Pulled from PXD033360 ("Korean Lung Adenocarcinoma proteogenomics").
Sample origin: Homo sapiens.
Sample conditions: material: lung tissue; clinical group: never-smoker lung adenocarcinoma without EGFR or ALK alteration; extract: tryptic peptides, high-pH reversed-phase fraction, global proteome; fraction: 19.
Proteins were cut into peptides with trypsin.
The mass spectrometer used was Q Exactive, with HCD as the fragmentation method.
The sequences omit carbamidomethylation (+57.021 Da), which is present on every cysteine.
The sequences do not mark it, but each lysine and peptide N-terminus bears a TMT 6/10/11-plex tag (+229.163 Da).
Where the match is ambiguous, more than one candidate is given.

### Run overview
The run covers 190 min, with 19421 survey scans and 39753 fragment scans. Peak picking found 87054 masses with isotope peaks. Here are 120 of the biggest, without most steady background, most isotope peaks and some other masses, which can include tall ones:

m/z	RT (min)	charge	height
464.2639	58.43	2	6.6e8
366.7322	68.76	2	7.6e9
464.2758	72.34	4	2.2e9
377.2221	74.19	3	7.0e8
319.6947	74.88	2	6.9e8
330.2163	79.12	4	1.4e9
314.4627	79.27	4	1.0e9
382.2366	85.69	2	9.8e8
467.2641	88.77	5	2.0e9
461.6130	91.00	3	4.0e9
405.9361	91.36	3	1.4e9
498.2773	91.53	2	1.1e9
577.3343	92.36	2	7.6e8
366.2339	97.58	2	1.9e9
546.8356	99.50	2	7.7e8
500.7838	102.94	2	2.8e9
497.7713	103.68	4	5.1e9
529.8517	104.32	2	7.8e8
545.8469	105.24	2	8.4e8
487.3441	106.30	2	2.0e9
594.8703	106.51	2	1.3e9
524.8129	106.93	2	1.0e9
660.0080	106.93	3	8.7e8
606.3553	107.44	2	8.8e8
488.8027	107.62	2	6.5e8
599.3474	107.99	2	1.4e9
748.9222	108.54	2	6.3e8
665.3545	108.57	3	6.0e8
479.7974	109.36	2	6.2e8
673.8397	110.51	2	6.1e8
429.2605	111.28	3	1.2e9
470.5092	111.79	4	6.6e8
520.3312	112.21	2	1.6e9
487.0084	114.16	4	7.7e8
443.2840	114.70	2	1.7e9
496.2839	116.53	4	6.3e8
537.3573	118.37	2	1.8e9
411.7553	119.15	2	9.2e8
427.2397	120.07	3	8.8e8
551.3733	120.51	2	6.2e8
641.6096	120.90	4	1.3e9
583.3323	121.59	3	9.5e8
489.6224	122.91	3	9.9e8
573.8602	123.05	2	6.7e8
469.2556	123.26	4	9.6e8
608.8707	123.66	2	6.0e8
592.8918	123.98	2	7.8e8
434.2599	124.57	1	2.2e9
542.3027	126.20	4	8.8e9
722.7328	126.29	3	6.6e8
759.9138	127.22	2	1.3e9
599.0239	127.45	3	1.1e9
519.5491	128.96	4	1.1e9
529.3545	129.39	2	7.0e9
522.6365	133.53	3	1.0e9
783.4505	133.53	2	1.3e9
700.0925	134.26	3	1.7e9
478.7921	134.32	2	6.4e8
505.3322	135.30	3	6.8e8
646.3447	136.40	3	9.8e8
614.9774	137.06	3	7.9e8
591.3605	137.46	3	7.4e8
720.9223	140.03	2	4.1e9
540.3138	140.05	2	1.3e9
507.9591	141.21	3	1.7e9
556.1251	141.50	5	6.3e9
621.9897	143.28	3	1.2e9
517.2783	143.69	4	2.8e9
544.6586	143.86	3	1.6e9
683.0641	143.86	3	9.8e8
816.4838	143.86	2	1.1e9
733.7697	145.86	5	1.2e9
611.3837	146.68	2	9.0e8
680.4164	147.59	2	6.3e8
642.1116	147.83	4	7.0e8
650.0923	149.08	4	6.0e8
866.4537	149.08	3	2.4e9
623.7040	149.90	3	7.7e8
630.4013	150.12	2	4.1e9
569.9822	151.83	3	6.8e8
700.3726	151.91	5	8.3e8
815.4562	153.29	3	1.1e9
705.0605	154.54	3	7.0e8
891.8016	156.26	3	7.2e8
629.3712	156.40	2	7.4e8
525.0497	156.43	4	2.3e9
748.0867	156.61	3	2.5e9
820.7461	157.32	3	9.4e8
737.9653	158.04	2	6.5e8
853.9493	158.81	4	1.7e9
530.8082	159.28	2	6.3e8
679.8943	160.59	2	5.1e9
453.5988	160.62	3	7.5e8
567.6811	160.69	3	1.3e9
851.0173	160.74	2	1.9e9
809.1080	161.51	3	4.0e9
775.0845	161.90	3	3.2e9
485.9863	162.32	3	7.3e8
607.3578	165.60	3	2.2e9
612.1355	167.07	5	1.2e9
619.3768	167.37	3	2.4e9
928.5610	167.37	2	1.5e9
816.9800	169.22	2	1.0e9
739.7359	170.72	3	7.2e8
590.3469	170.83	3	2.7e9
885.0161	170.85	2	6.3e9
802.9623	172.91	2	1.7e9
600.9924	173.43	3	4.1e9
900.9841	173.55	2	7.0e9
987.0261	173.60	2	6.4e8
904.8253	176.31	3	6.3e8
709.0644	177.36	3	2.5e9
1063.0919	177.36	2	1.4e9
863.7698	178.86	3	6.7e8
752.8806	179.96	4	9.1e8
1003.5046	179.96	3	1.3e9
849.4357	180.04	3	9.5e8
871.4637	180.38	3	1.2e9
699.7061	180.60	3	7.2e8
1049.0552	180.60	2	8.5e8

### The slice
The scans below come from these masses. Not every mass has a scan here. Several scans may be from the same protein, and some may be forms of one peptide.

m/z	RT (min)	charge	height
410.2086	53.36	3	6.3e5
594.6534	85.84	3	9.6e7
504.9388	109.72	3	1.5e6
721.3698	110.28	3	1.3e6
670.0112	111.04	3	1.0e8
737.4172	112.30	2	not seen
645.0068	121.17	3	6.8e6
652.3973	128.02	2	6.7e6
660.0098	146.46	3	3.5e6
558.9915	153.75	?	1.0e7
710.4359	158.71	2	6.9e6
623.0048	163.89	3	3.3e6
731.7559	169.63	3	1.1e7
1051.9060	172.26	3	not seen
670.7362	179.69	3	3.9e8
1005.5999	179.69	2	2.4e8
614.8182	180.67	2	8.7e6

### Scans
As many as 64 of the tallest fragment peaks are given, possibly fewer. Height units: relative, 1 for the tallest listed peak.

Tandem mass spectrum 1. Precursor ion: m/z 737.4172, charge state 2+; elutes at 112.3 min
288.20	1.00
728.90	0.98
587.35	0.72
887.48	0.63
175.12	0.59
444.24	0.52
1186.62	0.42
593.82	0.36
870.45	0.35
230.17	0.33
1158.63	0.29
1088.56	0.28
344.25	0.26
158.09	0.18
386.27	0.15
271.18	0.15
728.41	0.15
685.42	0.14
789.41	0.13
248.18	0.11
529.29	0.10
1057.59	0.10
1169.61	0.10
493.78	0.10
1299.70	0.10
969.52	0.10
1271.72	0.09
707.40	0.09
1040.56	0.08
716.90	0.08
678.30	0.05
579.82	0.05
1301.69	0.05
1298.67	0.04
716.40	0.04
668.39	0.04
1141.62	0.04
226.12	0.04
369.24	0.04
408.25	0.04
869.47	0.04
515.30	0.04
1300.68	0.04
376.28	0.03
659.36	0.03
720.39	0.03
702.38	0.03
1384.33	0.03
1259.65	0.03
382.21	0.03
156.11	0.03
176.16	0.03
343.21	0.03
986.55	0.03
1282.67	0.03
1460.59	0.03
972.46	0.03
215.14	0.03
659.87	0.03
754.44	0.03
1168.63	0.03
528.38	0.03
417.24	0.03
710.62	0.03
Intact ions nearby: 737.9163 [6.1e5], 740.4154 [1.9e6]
Assignment: RGLESDVAELR - 99%
Protein: Lamin-B2 (LMNB2, Q03252)
Assigned peaks: y1 +R = 175.12, y2 +L = 288.20, y3 +E = 417.24, y5 +VA = 587.35, y6 +D = 702.38, y7 +S = 789.41, y10 +GLE = 1088.56, b1 +R = 386.27, b4 +GLE = 685.42, b6 +SD = 887.48, b6++ = 444.24, b7 +V = 986.55, b7++ = 493.78, b8 +A = 1057.59, b8++ = 529.29, b9 +E = 1186.62, b9++ = 593.82, b10 +L = 1299.70, y1-NH3 = 158.09, y2-NH3 = 271.18, b4-NH3 = 668.39, b5-H2O = 754.44, b6-H2O = 869.47, b6-NH3 = 870.45, b7-NH3 = 969.52, b8-NH3 = 1040.56, b9-NH3 = 1169.61, a3 = 528.38, a9 = 1158.63, a10 = 1271.72, precursor-H2O++ = 728.41, precursor-NH3++ = 728.90, whole tag = 230.17

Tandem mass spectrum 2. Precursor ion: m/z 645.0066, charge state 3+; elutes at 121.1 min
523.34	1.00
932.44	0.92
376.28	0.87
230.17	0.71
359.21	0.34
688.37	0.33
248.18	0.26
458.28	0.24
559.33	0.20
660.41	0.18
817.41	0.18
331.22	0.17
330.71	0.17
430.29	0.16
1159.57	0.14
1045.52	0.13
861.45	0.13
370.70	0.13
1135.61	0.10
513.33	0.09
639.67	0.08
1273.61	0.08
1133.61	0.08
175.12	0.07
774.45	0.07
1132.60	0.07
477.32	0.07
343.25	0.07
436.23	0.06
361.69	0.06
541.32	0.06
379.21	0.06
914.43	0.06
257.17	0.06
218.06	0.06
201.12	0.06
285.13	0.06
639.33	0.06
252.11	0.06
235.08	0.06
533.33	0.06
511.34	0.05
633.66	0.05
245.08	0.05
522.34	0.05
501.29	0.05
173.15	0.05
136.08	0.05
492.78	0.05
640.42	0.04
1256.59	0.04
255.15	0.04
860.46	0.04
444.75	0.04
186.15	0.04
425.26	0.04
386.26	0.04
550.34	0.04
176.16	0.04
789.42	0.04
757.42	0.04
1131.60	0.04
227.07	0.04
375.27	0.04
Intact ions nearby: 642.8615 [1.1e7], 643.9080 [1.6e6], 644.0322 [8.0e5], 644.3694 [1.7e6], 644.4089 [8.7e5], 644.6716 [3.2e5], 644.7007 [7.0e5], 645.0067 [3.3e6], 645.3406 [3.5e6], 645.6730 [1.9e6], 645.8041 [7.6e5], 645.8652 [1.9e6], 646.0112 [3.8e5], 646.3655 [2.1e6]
Assignment: EVTEEDLNNHFK - 99%
Protein: 3-hydroxyisobutyryl-CoA hydrolase, mitochondrial (HIBCH, Q6NVY1)
Assigned peaks: y1 +K = 376.28, y2 +F = 523.34, y3 +H = 660.41, y3++ = 330.71, y4 +N = 774.45, y5++ +N = 444.75, y6++ +L = 501.29, b1 +E = 359.21, b2 +V = 458.28, b3 +T = 559.33, b4 +E = 688.37, b5 +E = 817.41, b6 +D = 932.44, b7 +L = 1045.52, b8 +N = 1159.57, b9 +N = 1273.61, y4-NH3 = 757.42, y4-NH3++ = 379.21, y5-NH3++ = 436.23, y6-NH3++ = 492.78, b3-H2O = 541.32, b6-H2O = 914.43, b9-NH3 = 1256.59, a1 = 331.22, a2 = 430.29, a5 = 789.42, precursor-NH3+++ = 639.33, internal VT = 201.12, internal ED-H2O = 227.07, internal ED = 245.08, internal NH = 252.11, internal HF = 285.13, whole tag = 230.17, precursor-NH3+++ iso1 = 639.67

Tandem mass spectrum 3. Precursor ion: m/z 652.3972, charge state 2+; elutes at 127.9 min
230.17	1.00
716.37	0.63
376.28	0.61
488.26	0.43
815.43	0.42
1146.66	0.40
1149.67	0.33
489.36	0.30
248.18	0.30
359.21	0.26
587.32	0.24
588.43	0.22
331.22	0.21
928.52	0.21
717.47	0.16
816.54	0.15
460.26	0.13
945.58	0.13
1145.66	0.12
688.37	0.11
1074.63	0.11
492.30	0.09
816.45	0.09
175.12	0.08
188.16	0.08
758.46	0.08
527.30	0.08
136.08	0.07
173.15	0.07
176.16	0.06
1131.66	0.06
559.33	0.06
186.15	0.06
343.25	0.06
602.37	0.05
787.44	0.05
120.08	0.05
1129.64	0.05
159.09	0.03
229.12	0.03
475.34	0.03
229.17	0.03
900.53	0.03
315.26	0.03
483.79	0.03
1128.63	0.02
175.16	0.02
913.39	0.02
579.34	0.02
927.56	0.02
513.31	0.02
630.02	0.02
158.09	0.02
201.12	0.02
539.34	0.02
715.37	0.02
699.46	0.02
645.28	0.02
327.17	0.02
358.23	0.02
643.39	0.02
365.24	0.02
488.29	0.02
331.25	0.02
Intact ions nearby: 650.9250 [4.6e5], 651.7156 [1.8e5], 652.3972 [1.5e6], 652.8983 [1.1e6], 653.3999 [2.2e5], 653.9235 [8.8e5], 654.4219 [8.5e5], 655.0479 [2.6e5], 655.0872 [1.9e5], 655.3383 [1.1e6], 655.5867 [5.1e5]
Assignment: EEVEVLK - 99%
Protein: TSC22 domain family protein 4 (TSC22D4, Q9Y3Q8) (or a close relative)
Assigned peaks: y1 +K = 376.28, y2 +L = 489.36, y3 +V = 588.43, y4 +E = 717.47, y5 +V = 816.54, y6 +E = 945.58, b1 +E = 359.21, b2 +E = 488.26, b3 +V = 587.32, b4 +E = 716.37, b5 +V = 815.43, b6 +L = 928.52, y4-H2O = 699.46, a1 = 331.22, a2 = 460.26, a3 = 559.33, a4 = 688.37, a5 = 787.44, precursor-H2O++ = 643.39, internal EV-CO = 201.12, internal EV = 229.12, whole tag = 230.17

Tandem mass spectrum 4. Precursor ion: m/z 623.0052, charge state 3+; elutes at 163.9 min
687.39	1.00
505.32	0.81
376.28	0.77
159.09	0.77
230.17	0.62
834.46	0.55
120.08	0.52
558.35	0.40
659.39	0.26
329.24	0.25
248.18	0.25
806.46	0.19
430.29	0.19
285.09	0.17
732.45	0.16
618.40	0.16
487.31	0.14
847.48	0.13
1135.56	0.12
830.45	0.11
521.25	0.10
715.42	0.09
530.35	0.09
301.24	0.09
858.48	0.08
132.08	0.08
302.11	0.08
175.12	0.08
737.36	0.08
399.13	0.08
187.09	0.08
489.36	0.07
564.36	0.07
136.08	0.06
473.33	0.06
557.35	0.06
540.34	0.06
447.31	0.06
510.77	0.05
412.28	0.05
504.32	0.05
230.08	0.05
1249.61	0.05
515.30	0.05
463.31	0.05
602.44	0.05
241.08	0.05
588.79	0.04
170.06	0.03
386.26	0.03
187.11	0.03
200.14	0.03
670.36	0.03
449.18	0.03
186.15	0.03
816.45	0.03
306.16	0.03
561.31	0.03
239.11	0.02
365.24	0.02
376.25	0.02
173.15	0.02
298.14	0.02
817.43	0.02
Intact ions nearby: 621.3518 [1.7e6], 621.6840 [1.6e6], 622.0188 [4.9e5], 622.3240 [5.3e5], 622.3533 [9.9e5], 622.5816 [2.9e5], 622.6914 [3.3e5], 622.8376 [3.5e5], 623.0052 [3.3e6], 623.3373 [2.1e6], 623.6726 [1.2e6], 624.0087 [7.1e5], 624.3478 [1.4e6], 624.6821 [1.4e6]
Assignment: VTQEFWDNLEK - 99%
Protein: Apolipoprotein A-I (APOA1, P02647)
Assigned peaks: y1 +K = 376.28, y2 +E = 505.32, y3 +L = 618.40, y4 +N = 732.45, y5 +D = 847.48, b1 +V = 329.24, b2 +T = 430.29, b3 +Q = 558.35, b4 +E = 687.39, b5 +F = 834.46, b7 +WD = 1135.56, b8 +N = 1249.61, y2-H2O = 487.31, y4-NH3 = 715.42, y5-NH3 = 830.45, b2-H2O = 412.28, b3-H2O = 540.34, b4-NH3 = 670.36, b5-H2O = 816.45, b5-NH3 = 817.43, a1 = 301.24, a3 = 530.35, a4 = 659.39, a5 = 806.46, internal DN = 230.08, internal WD = 302.11, internal FWD = 449.18, imm. F = 120.08, imm. W = 159.09, whole tag = 230.17

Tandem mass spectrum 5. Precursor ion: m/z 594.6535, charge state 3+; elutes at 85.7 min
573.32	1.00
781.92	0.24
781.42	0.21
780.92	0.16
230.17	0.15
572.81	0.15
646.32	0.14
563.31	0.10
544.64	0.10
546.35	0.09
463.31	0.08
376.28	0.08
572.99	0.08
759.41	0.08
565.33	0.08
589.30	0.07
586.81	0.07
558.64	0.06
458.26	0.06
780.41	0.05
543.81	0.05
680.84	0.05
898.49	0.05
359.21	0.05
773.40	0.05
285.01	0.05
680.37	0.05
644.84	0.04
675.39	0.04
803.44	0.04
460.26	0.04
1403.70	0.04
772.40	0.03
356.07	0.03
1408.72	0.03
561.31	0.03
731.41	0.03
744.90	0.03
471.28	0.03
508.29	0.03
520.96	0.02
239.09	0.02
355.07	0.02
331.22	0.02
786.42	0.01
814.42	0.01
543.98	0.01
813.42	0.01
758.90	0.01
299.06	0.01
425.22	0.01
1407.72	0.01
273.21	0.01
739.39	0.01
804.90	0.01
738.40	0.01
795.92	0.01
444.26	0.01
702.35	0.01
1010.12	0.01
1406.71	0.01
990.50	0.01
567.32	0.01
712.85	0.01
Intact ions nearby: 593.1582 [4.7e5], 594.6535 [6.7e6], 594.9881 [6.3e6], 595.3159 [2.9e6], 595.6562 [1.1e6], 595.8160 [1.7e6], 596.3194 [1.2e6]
Assignment: ETEGLRQEM(+15.99)SK - 99%
Protein: Apolipoprotein A-I (APOA1, P02647)
Assigned peaks: y1 +K = 376.28, y2 +S = 463.31, y4 +EM(+15.99) = 739.39, b1 +E = 359.21, b2 +T = 460.26, b3 +E = 589.30, b4 +G = 646.32, b5 +L = 759.41, b6++ +R = 458.26, b8++ +QE = 586.81, y3-CH4SO = 546.35, y4-CH4SO = 675.39, y5-CH4SO = 803.44, y5-H2O++ = 425.22, b6-NH3 = 898.49, a1 = 331.22, a3 = 561.31, a5 = 731.41, precursor-CH4SO+++ = 573.32, whole tag = 230.17

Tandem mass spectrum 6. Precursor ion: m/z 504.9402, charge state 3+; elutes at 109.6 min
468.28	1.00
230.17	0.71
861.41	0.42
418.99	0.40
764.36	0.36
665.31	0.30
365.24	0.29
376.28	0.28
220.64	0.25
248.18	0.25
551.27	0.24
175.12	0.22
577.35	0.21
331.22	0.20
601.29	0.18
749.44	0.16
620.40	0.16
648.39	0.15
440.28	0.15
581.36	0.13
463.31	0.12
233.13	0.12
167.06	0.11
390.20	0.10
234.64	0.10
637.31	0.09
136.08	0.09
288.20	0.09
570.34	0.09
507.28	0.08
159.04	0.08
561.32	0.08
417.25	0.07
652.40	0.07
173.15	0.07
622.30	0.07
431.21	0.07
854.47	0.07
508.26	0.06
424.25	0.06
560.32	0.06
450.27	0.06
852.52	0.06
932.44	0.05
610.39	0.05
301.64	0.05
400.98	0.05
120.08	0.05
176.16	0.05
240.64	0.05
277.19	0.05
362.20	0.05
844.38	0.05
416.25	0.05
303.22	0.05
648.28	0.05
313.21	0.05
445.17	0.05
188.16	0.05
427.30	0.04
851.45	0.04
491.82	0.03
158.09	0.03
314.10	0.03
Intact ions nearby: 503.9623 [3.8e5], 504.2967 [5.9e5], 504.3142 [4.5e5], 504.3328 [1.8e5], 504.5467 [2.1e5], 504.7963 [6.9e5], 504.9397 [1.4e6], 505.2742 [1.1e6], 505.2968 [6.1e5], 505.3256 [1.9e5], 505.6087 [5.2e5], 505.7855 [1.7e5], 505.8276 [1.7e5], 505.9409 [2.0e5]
Assignment: THLAPYSD(-18.01)ELR - 50%; THLAPYS(-18.01)DELR - 35%; other - 15%
Same sequence; the site is what is uncertain.
Protein: Apolipoprotein A-I (APOA1, P02647)
Assigned peaks under the best match: y1 +R = 175.12, y2 +L = 288.20, y3 +E = 417.25, y5 +SD(-18.01) = 601.29, y6 +Y = 764.36, y7 +P = 861.41, y7++ = 431.21, y8 +A = 932.44, b1 +T = 331.22, b2 +H = 468.28, b2++ = 234.64, b3 +L = 581.36, b4 +A = 652.40, y1-NH3 = 158.09, y7-NH3 = 844.38, b2-H2O = 450.27, a1 = 303.22, a2 = 440.28, internal SD(-18.01)E = 314.10, internal PYSD(-18.01) = 445.17, imm. Y = 136.08, whole tag = 230.17

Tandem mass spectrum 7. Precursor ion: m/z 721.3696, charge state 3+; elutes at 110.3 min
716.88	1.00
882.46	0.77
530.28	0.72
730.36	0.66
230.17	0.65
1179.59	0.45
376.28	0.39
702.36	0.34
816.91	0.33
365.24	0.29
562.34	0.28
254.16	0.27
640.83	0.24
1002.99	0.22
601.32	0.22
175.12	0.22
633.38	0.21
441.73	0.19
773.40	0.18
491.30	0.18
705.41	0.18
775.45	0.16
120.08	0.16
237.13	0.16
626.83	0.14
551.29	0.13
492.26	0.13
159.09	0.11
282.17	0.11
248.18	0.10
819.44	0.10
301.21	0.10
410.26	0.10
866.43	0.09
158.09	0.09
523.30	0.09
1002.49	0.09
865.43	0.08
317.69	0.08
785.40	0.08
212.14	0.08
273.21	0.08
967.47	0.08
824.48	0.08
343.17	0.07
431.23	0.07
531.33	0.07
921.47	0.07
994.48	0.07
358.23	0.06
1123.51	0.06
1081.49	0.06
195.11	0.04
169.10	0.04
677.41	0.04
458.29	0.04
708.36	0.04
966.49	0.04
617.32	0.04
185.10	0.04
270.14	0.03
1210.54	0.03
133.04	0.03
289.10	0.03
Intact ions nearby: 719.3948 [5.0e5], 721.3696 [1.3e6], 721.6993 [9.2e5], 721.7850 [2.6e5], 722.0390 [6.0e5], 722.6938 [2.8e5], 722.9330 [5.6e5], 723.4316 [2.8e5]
Assignment: AGGDAEPRPAEPPAWAGGAR - 99%
Protein: Serine/threonine-protein phosphatase PGAM5, mitochondrial (PGAM5, Q96HS1)
Assigned peaks: y1 +R = 175.12, y5 = 431.23, y6 +W = 617.32, y8 +PA = 785.40, y9 +P = 882.46, y9++ = 441.73, y12 +PAE = 1179.59, y14++ +PR = 716.88, y16++ +AE = 816.91, b1 +A = 301.21, b2 +G = 358.23, b4 +GD = 530.28, b5 +A = 601.32, b6 +E = 730.36, b8++ +PR = 492.26, b11++ +PAE = 640.83, b14++ +PPA = 773.40, b15++ +W = 866.43, y1-NH3 = 158.09, y4-NH3 = 343.17, y9-NH3 = 865.43, y14-NH3++ = 708.36, b8-NH3 = 966.49, b17-H2O++ = 921.47, a1 = 273.21, a6 = 702.36, internal PA = 169.10, internal PP = 195.11, internal PR = 254.16, internal PRPAE = 551.29, imm. W = 159.09, whole tag = 230.17

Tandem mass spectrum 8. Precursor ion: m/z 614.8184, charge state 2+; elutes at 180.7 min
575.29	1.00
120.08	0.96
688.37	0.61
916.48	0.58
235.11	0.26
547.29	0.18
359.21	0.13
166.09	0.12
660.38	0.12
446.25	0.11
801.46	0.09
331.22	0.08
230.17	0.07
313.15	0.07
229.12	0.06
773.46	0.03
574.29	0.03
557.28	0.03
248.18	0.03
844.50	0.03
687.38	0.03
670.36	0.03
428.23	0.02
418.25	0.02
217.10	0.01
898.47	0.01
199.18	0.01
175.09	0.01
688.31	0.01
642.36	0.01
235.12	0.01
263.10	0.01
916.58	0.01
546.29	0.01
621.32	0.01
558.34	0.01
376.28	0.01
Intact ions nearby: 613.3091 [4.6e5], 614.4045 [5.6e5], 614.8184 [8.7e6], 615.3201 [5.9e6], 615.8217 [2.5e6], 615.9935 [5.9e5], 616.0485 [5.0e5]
Assignment: ESEIIDFF - 99%
Protein: Small ribosomal subunit protein uS5 (RPS2, P15880)
Assigned peaks: y1 +F = 166.09, y2 +F = 313.15, b1 +E = 359.21, b2 +S = 446.25, b3 +E = 575.29, b4 +I = 688.37, b5 +I = 801.46, b6 +D = 916.48, b2-H2O = 428.23, b3-H2O = 557.28, b4-H2O = 670.36, b6-H2O = 898.47, a1 = 331.22, a2 = 418.25, a3 = 547.29, a4 = 660.38, a5 = 773.46, internal ID = 229.12, internal DF-CO = 235.11, internal DF = 263.10, imm. F = 120.08, whole tag = 230.17

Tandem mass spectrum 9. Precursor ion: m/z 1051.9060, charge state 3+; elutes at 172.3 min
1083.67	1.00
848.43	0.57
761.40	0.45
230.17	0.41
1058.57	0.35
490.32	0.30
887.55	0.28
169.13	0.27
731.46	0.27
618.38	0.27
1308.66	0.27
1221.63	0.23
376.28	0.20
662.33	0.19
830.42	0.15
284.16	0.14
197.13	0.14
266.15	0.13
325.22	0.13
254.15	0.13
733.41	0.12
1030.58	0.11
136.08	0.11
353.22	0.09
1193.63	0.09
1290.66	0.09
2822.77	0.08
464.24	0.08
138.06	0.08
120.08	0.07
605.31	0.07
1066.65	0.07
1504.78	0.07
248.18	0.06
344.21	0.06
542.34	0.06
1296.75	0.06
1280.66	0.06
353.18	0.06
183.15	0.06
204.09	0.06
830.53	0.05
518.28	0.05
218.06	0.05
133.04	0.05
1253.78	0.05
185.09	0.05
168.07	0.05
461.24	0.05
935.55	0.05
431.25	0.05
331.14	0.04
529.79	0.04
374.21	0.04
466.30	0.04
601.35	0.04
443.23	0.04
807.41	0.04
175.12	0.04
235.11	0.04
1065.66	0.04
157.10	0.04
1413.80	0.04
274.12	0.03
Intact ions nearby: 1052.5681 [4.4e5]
Assignment: NSSSGVSPLYSPVSFCGIPVGVLQNK selected as M+2 - 99%
Protein: WD repeat-containing protein 11 (WDR11, Q9BZH6)
Assigned peaks: y1 +K = 376.28, y2 +N = 490.32, y3 +Q = 618.38, y4 +L = 731.46, y5 +V = 830.53, y6 +G = 887.55, y8 +PV = 1083.67, y8++ = 542.34, y10 +GI = 1253.78, y11 +C = 1413.80, b1 +N = 344.21, b2 +S = 431.25, b3 +S = 518.28, b4 +S = 605.31, b5 +G = 662.33, b6 +V = 761.40, b7 +S = 848.43, b9 +PL = 1058.57, b10 +Y = 1221.63, b11 +S = 1308.66, b13 +PV = 1504.78, y3-NH3 = 601.35, y8-NH3 = 1066.65, b7-H2O = 830.42, b11-H2O = 1290.66, a6 = 733.41, a9 = 1030.58, a10 = 1193.63, a11 = 1280.66, internal GV = 157.10, internal PV-CO = 169.13, internal SP = 185.09, internal PV = 197.13, internal CG = 218.06, internal SF = 235.11, internal PVG = 254.15, internal VSP-H2O = 266.15, internal VSP = 284.16, internal CGI = 331.14, internal PVGV = 353.22, internal PLY = 374.21, internal SPLY = 461.24, internal PVGVL = 466.30, imm. F = 120.08, imm. C(cam) = 133.04, imm. Y = 136.08, whole tag = 230.17

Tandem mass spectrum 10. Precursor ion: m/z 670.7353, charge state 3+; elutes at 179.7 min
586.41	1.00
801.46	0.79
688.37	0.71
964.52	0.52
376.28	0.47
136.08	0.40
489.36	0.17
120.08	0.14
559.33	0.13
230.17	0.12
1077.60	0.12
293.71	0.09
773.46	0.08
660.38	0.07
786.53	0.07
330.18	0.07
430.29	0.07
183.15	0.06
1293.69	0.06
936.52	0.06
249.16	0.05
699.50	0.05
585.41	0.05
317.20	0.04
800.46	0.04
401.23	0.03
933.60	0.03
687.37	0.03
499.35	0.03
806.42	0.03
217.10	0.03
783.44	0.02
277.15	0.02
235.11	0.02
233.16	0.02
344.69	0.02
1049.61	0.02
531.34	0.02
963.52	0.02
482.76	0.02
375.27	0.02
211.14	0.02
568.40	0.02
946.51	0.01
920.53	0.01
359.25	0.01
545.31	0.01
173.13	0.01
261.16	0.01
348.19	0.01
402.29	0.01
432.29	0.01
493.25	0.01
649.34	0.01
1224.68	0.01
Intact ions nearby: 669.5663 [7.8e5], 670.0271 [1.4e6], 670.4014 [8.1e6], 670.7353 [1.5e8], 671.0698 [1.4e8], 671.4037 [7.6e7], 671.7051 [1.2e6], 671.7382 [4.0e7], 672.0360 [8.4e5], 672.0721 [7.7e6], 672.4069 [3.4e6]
Assignment: SLEEIYLFSLPIK - 99%
Protein: Small ribosomal subunit protein uS5 (RPS2, P15880)
Assigned peaks: y1 +K = 376.28, y2 +I = 489.36, y3 +P = 586.41, y3++ = 293.71, y4 +L = 699.50, y5 +S = 786.53, y6 +F = 933.60, b1 +S = 317.20, b2 +L = 430.29, b3 +E = 559.33, b4 +E = 688.37, b5 +I = 801.46, b6 +Y = 964.52, b7 +L = 1077.60, b8 +F = 1224.68, y1-NH3 = 359.25, y3-H2O = 568.40, b5-H2O = 783.44, b6-H2O = 946.51, b9-H2O = 1293.69, a2 = 402.29, a3 = 531.34, a4 = 660.38, a5 = 773.46, a6 = 936.52, a7 = 1049.61, internal LP-CO = 183.15, internal LP = 211.14, internal FS-H2O = 217.10, internal LF-CO = 233.16, internal FS = 235.11, internal IY-CO = 249.16, internal LF = 261.16, internal IY = 277.15, internal LFS-H2O = 330.18, internal LFS = 348.19, imm. F = 120.08, imm. Y = 136.08, whole tag = 230.17

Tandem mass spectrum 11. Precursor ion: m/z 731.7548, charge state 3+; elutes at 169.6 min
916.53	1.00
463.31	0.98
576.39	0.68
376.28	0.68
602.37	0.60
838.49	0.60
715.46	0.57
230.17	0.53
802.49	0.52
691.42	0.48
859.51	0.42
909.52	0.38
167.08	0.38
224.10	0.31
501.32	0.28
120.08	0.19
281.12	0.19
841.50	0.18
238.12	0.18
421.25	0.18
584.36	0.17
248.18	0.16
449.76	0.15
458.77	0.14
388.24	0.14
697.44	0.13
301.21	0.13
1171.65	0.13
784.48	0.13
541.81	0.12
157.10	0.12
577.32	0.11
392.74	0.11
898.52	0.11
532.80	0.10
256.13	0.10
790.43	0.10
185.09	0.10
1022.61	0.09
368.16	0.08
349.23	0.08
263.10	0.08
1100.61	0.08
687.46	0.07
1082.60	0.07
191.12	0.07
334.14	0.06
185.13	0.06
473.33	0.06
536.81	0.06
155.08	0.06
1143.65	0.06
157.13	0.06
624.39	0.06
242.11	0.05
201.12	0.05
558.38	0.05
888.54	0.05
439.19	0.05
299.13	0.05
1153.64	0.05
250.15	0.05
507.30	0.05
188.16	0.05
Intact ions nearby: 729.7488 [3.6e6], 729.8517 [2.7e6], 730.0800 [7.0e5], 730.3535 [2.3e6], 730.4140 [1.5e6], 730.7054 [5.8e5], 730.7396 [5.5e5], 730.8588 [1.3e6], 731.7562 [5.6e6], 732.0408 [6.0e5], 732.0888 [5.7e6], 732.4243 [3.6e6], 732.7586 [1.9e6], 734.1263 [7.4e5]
Assignment: ASLTLSGGPSALAFDLSK - 99%
Protein: Protein PAXX (PAXX, Q9BUH6)
Assigned peaks: y1 +K = 376.28, y2 +S = 463.31, y3 +L = 576.39, y4 +D = 691.42, y5 +F = 838.49, y6 +A = 909.52, y7 +L = 1022.61, b1 +A = 301.21, b2 +S = 388.24, b3 +L = 501.32, b4 +T = 602.37, b5 +L = 715.46, b6 +S = 802.49, b7 +G = 859.51, b8 +G = 916.53, b10 +PS = 1100.61, b11 +A = 1171.65, y3-H2O = 558.38, b4-H2O = 584.36, b5-H2O = 697.44, b6-H2O = 784.48, b7-H2O = 841.50, b8-H2O = 898.52, b10-H2O = 1082.60, b11-H2O = 1153.64, a3 = 473.33, a5 = 687.46, a8 = 888.54, a11 = 1143.65, internal GP = 155.08, internal PS-CO = 157.10, internal AL-CO = 157.13, internal PS-H2O = 167.08, internal PS = 185.09, internal AL = 185.13, internal SL = 201.12, internal GPS-H2O = 224.10, internal PSA-H2O = 238.12, internal GPS = 242.11, internal PSA = 256.13, internal FD = 263.10, internal SGGP = 299.13, internal AFD = 334.14, imm. F = 120.08, whole tag = 230.17

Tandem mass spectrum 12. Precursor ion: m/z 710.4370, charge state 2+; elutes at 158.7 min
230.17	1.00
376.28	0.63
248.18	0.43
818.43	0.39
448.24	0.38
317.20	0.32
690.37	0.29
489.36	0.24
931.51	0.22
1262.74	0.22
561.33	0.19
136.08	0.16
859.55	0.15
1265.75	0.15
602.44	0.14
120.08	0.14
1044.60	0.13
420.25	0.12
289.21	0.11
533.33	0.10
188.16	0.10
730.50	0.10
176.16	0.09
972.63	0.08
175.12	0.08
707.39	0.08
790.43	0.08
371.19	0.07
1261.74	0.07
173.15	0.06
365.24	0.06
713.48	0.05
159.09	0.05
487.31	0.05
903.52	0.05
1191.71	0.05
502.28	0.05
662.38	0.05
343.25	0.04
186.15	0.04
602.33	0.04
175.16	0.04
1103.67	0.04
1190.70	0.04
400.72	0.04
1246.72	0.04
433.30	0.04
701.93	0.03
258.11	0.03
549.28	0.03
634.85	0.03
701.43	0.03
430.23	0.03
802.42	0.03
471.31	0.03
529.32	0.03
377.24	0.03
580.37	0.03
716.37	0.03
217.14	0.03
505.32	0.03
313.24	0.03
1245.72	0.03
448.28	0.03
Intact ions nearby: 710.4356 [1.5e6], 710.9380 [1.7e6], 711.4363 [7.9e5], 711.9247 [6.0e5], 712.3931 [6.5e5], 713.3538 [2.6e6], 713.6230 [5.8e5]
Assignment: SMIEQLIK - 99%
Protein: Proteasome adapter and scaffold protein ECM29 (ECPAS, Q5VYK3)
Assigned peaks: y1 +K = 376.28, y2 +I = 489.36, y3 +L = 602.44, y4 +Q = 730.50, y5 +E = 859.55, y6 +I = 972.63, y7 +M = 1103.67, b1 +S = 317.20, b2 +M = 448.24, b3 +I = 561.33, b4 +E = 690.37, b5 +Q = 818.43, b6 +L = 931.51, b7 +I = 1044.60, b2-H2O = 430.23, a1 = 289.21, a2 = 420.25, a3 = 533.33, a4 = 662.38, a5 = 790.43, a6 = 903.52, precursor-H2O++ = 701.43, internal EQ = 258.11, internal IEQ = 371.19, whole tag = 230.17, precursor-H2O++ iso1 = 701.93

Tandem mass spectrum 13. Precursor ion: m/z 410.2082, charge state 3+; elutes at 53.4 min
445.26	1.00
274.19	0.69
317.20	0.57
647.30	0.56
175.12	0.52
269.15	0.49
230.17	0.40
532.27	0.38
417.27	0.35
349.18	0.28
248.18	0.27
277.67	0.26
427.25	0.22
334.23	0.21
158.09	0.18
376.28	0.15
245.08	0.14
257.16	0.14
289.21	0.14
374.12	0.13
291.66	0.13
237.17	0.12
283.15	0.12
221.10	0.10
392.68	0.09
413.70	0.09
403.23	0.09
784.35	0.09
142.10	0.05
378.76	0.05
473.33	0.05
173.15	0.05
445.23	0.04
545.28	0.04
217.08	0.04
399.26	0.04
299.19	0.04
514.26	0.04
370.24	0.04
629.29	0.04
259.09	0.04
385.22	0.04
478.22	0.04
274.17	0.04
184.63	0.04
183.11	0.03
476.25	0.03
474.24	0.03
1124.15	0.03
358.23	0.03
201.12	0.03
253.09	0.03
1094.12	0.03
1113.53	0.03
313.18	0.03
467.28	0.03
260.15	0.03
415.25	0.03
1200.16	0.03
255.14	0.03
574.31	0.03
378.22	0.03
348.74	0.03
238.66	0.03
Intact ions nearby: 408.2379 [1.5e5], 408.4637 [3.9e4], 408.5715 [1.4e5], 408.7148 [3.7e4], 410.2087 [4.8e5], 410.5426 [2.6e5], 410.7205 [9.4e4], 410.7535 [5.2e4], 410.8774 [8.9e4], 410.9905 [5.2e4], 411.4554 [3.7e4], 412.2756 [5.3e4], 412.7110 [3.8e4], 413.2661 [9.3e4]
Assignment: SQHDEQ(+0.98)VR - 99%
Protein: Lamin-B2 (LMNB2, Q03252)
Assigned peaks: y1 +R = 175.12, y2 +V = 274.19, y3 +Q(+0.98) = 403.23, y4 +E = 532.27, y5 +D = 647.30, y6 +H = 784.35, y6++ = 392.68, b1 +S = 317.20, b2 +Q = 445.26, b3++ +H = 291.66, b4++ +D = 349.18, b5++ +E = 413.70, b6++ +Q(+0.98) = 478.22, y1-NH3 = 158.09, y2-NH3 = 257.16, y3-H2O = 385.22, y4-H2O = 514.26, y5-H2O = 629.29, b2-H2O = 427.25, b3-NH3++ = 283.15, a1 = 289.21, a2 = 417.27, internal DE-CO = 217.08, internal DE = 245.08, internal HD = 253.09, internal EQ(+0.98) = 259.09, internal DEQ(+0.98) = 374.12, whole tag = 230.17

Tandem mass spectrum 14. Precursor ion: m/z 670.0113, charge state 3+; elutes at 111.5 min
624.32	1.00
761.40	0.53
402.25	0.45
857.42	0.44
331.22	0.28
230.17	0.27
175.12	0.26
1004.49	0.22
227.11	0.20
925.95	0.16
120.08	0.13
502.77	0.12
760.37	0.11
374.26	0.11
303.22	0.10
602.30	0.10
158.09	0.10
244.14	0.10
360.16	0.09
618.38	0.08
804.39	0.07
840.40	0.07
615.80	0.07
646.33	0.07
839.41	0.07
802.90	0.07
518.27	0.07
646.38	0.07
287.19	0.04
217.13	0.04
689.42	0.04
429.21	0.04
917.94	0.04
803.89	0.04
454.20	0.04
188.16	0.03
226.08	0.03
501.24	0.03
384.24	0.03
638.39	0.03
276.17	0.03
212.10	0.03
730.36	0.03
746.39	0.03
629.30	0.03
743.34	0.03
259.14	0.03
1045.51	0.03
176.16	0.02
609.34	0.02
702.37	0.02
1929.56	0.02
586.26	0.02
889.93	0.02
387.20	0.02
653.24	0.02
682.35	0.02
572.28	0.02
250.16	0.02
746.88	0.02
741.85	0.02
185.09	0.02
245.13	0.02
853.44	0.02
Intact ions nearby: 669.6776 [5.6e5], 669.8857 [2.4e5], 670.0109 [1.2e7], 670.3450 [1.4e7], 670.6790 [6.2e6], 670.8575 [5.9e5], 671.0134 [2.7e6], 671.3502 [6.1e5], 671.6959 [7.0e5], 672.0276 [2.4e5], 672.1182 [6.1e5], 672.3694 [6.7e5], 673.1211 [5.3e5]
Assignment: TAPFDSRFPNQNQTR - 99%
Protein: Cytochrome c oxidase subunit 6B1 (COX6B1, P14854)
Assigned peaks: y1 +R = 175.12, y2 +T = 276.17, y4 +NQ = 518.27, y5 +Q = 646.33, y6 +N = 760.37, y7 +P = 857.42, y7++ = 429.21, y8 +F = 1004.49, y10++ +SR = 624.32, y13++ +PFD = 803.89, y14++ +A = 839.41, b1 +T = 331.22, b2 +A = 402.25, b4 +PF = 646.38, b5 +D = 761.40, b7++ +SR = 502.77, b12++ = 802.90, y1-NH3 = 158.09, y2-NH3 = 259.14, y3-NH3 = 387.20, y4-NH3 = 501.24, y5-NH3 = 629.30, y6-NH3 = 743.34, y7-NH3 = 840.40, y9-NH3++ = 572.28, y10-NH3++ = 615.80, b2-H2O = 384.24, a1 = 303.22, a2 = 374.26, a4 = 618.38, internal PN = 212.10, internal PF-CO = 217.13, internal SR = 244.14, internal PF = 245.13, internal PFD = 360.16, internal PNQN = 454.20, imm. F = 120.08, whole tag = 230.17

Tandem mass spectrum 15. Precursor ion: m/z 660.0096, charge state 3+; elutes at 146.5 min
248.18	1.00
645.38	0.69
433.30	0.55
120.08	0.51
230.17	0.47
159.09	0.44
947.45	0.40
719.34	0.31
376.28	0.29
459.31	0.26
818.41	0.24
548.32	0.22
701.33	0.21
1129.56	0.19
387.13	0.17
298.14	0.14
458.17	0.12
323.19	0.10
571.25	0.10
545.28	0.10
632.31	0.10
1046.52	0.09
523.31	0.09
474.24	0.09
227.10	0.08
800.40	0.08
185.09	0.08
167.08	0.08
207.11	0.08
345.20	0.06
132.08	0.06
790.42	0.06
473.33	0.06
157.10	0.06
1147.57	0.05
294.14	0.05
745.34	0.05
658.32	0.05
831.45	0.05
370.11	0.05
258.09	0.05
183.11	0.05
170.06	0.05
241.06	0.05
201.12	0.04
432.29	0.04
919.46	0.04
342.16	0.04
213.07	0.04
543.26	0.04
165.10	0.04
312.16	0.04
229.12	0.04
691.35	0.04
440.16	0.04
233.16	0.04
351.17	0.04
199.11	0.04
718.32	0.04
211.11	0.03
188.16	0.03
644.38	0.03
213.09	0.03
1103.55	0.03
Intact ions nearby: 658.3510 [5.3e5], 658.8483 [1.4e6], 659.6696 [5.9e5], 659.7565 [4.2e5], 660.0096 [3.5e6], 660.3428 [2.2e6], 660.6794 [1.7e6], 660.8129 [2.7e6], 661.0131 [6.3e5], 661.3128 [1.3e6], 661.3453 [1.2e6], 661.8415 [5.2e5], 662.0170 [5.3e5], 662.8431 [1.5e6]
Assignment: DEASSVEVTWPDGK - 99%
Protein: Cartilage acidic protein 1 (CRTAC1, Q9NQ79)
Assigned peaks: y1 +K = 376.28, y2 +G = 433.30, y3 +D = 548.32, y4 +P = 645.38, y4++ = 323.19, y5 +W = 831.45, b1 +D = 345.20, b2 +E = 474.24, b3 +A = 545.28, b4 +S = 632.31, b5 +S = 719.34, b6 +V = 818.41, b7 +E = 947.45, b8 +V = 1046.52, b9 +T = 1147.57, b5-H2O = 701.33, b6-H2O = 800.40, b9-H2O = 1129.56, a5 = 691.35, a6 = 790.42, a7 = 919.46, internal VT-H2O = 183.11, internal PD-CO = 185.09, internal VT = 201.12, internal VE-H2O = 211.11, internal PD = 213.09, internal VE = 229.12, imm. W = 159.09, whole tag = 230.17

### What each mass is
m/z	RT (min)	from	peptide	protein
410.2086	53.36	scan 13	SQHDEQ(+0.98)VR	LMNB2
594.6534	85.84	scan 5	ETEGLRQEM(+15.99)SK	APOA1
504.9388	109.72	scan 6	THLAPYSD(-18.01)ELR (site uncertain)	APOA1
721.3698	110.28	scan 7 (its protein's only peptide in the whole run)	AGGDAEPRPAEPPAWAGGAR	PGAM5 (rests on one peptide)
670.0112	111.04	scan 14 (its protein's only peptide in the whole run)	TAPFDSRFPNQNQTR	COX6B1 (rests on one peptide)
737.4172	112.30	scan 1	RGLESDVAELR	LMNB2
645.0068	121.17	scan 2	EVTEEDLNNHFK	HIBCH
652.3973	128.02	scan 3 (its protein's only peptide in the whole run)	EEVEVLK	TSC22D4 (or a close relative) (rests on one peptide)
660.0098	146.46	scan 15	DEASSVEVTWPDGK	CRTAC1
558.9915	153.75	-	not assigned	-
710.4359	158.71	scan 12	SMIEQLIK	ECPAS
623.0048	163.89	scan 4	VTQEFWDNLEK	APOA1
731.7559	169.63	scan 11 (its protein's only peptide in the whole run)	ASLTLSGGPSALAFDLSK	PAXX (rests on one peptide)
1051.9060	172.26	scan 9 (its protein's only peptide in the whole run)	NSSSGVSPLYSPVSFCGIPVGVLQNK selected as M+2	WDR11 (rests on one peptide)
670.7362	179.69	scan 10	SLEEIYLFSLPIK	RPS2
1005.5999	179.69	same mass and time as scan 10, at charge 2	SLEEIYLFSLPIK	RPS2
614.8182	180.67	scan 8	ESEIIDFF	RPS2

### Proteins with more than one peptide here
- Scans 1 and 13: 2 peptides of Lamin-B2 (LMNB2, Q03252). These scans cover residues 171-181 and 265-272 of its 620 residues.
- Scans 4, 5 and 6: 3 peptides of Apolipoprotein A-I (APOA1, P02647). These scans cover residues 91-112 and 185-195 of its 267 residues.
- Scans 8 and 10: 2 peptides of Small ribosomal subunit protein uS5 (RPS2, P15880). These scans cover residues 77-97 of its 293 residues.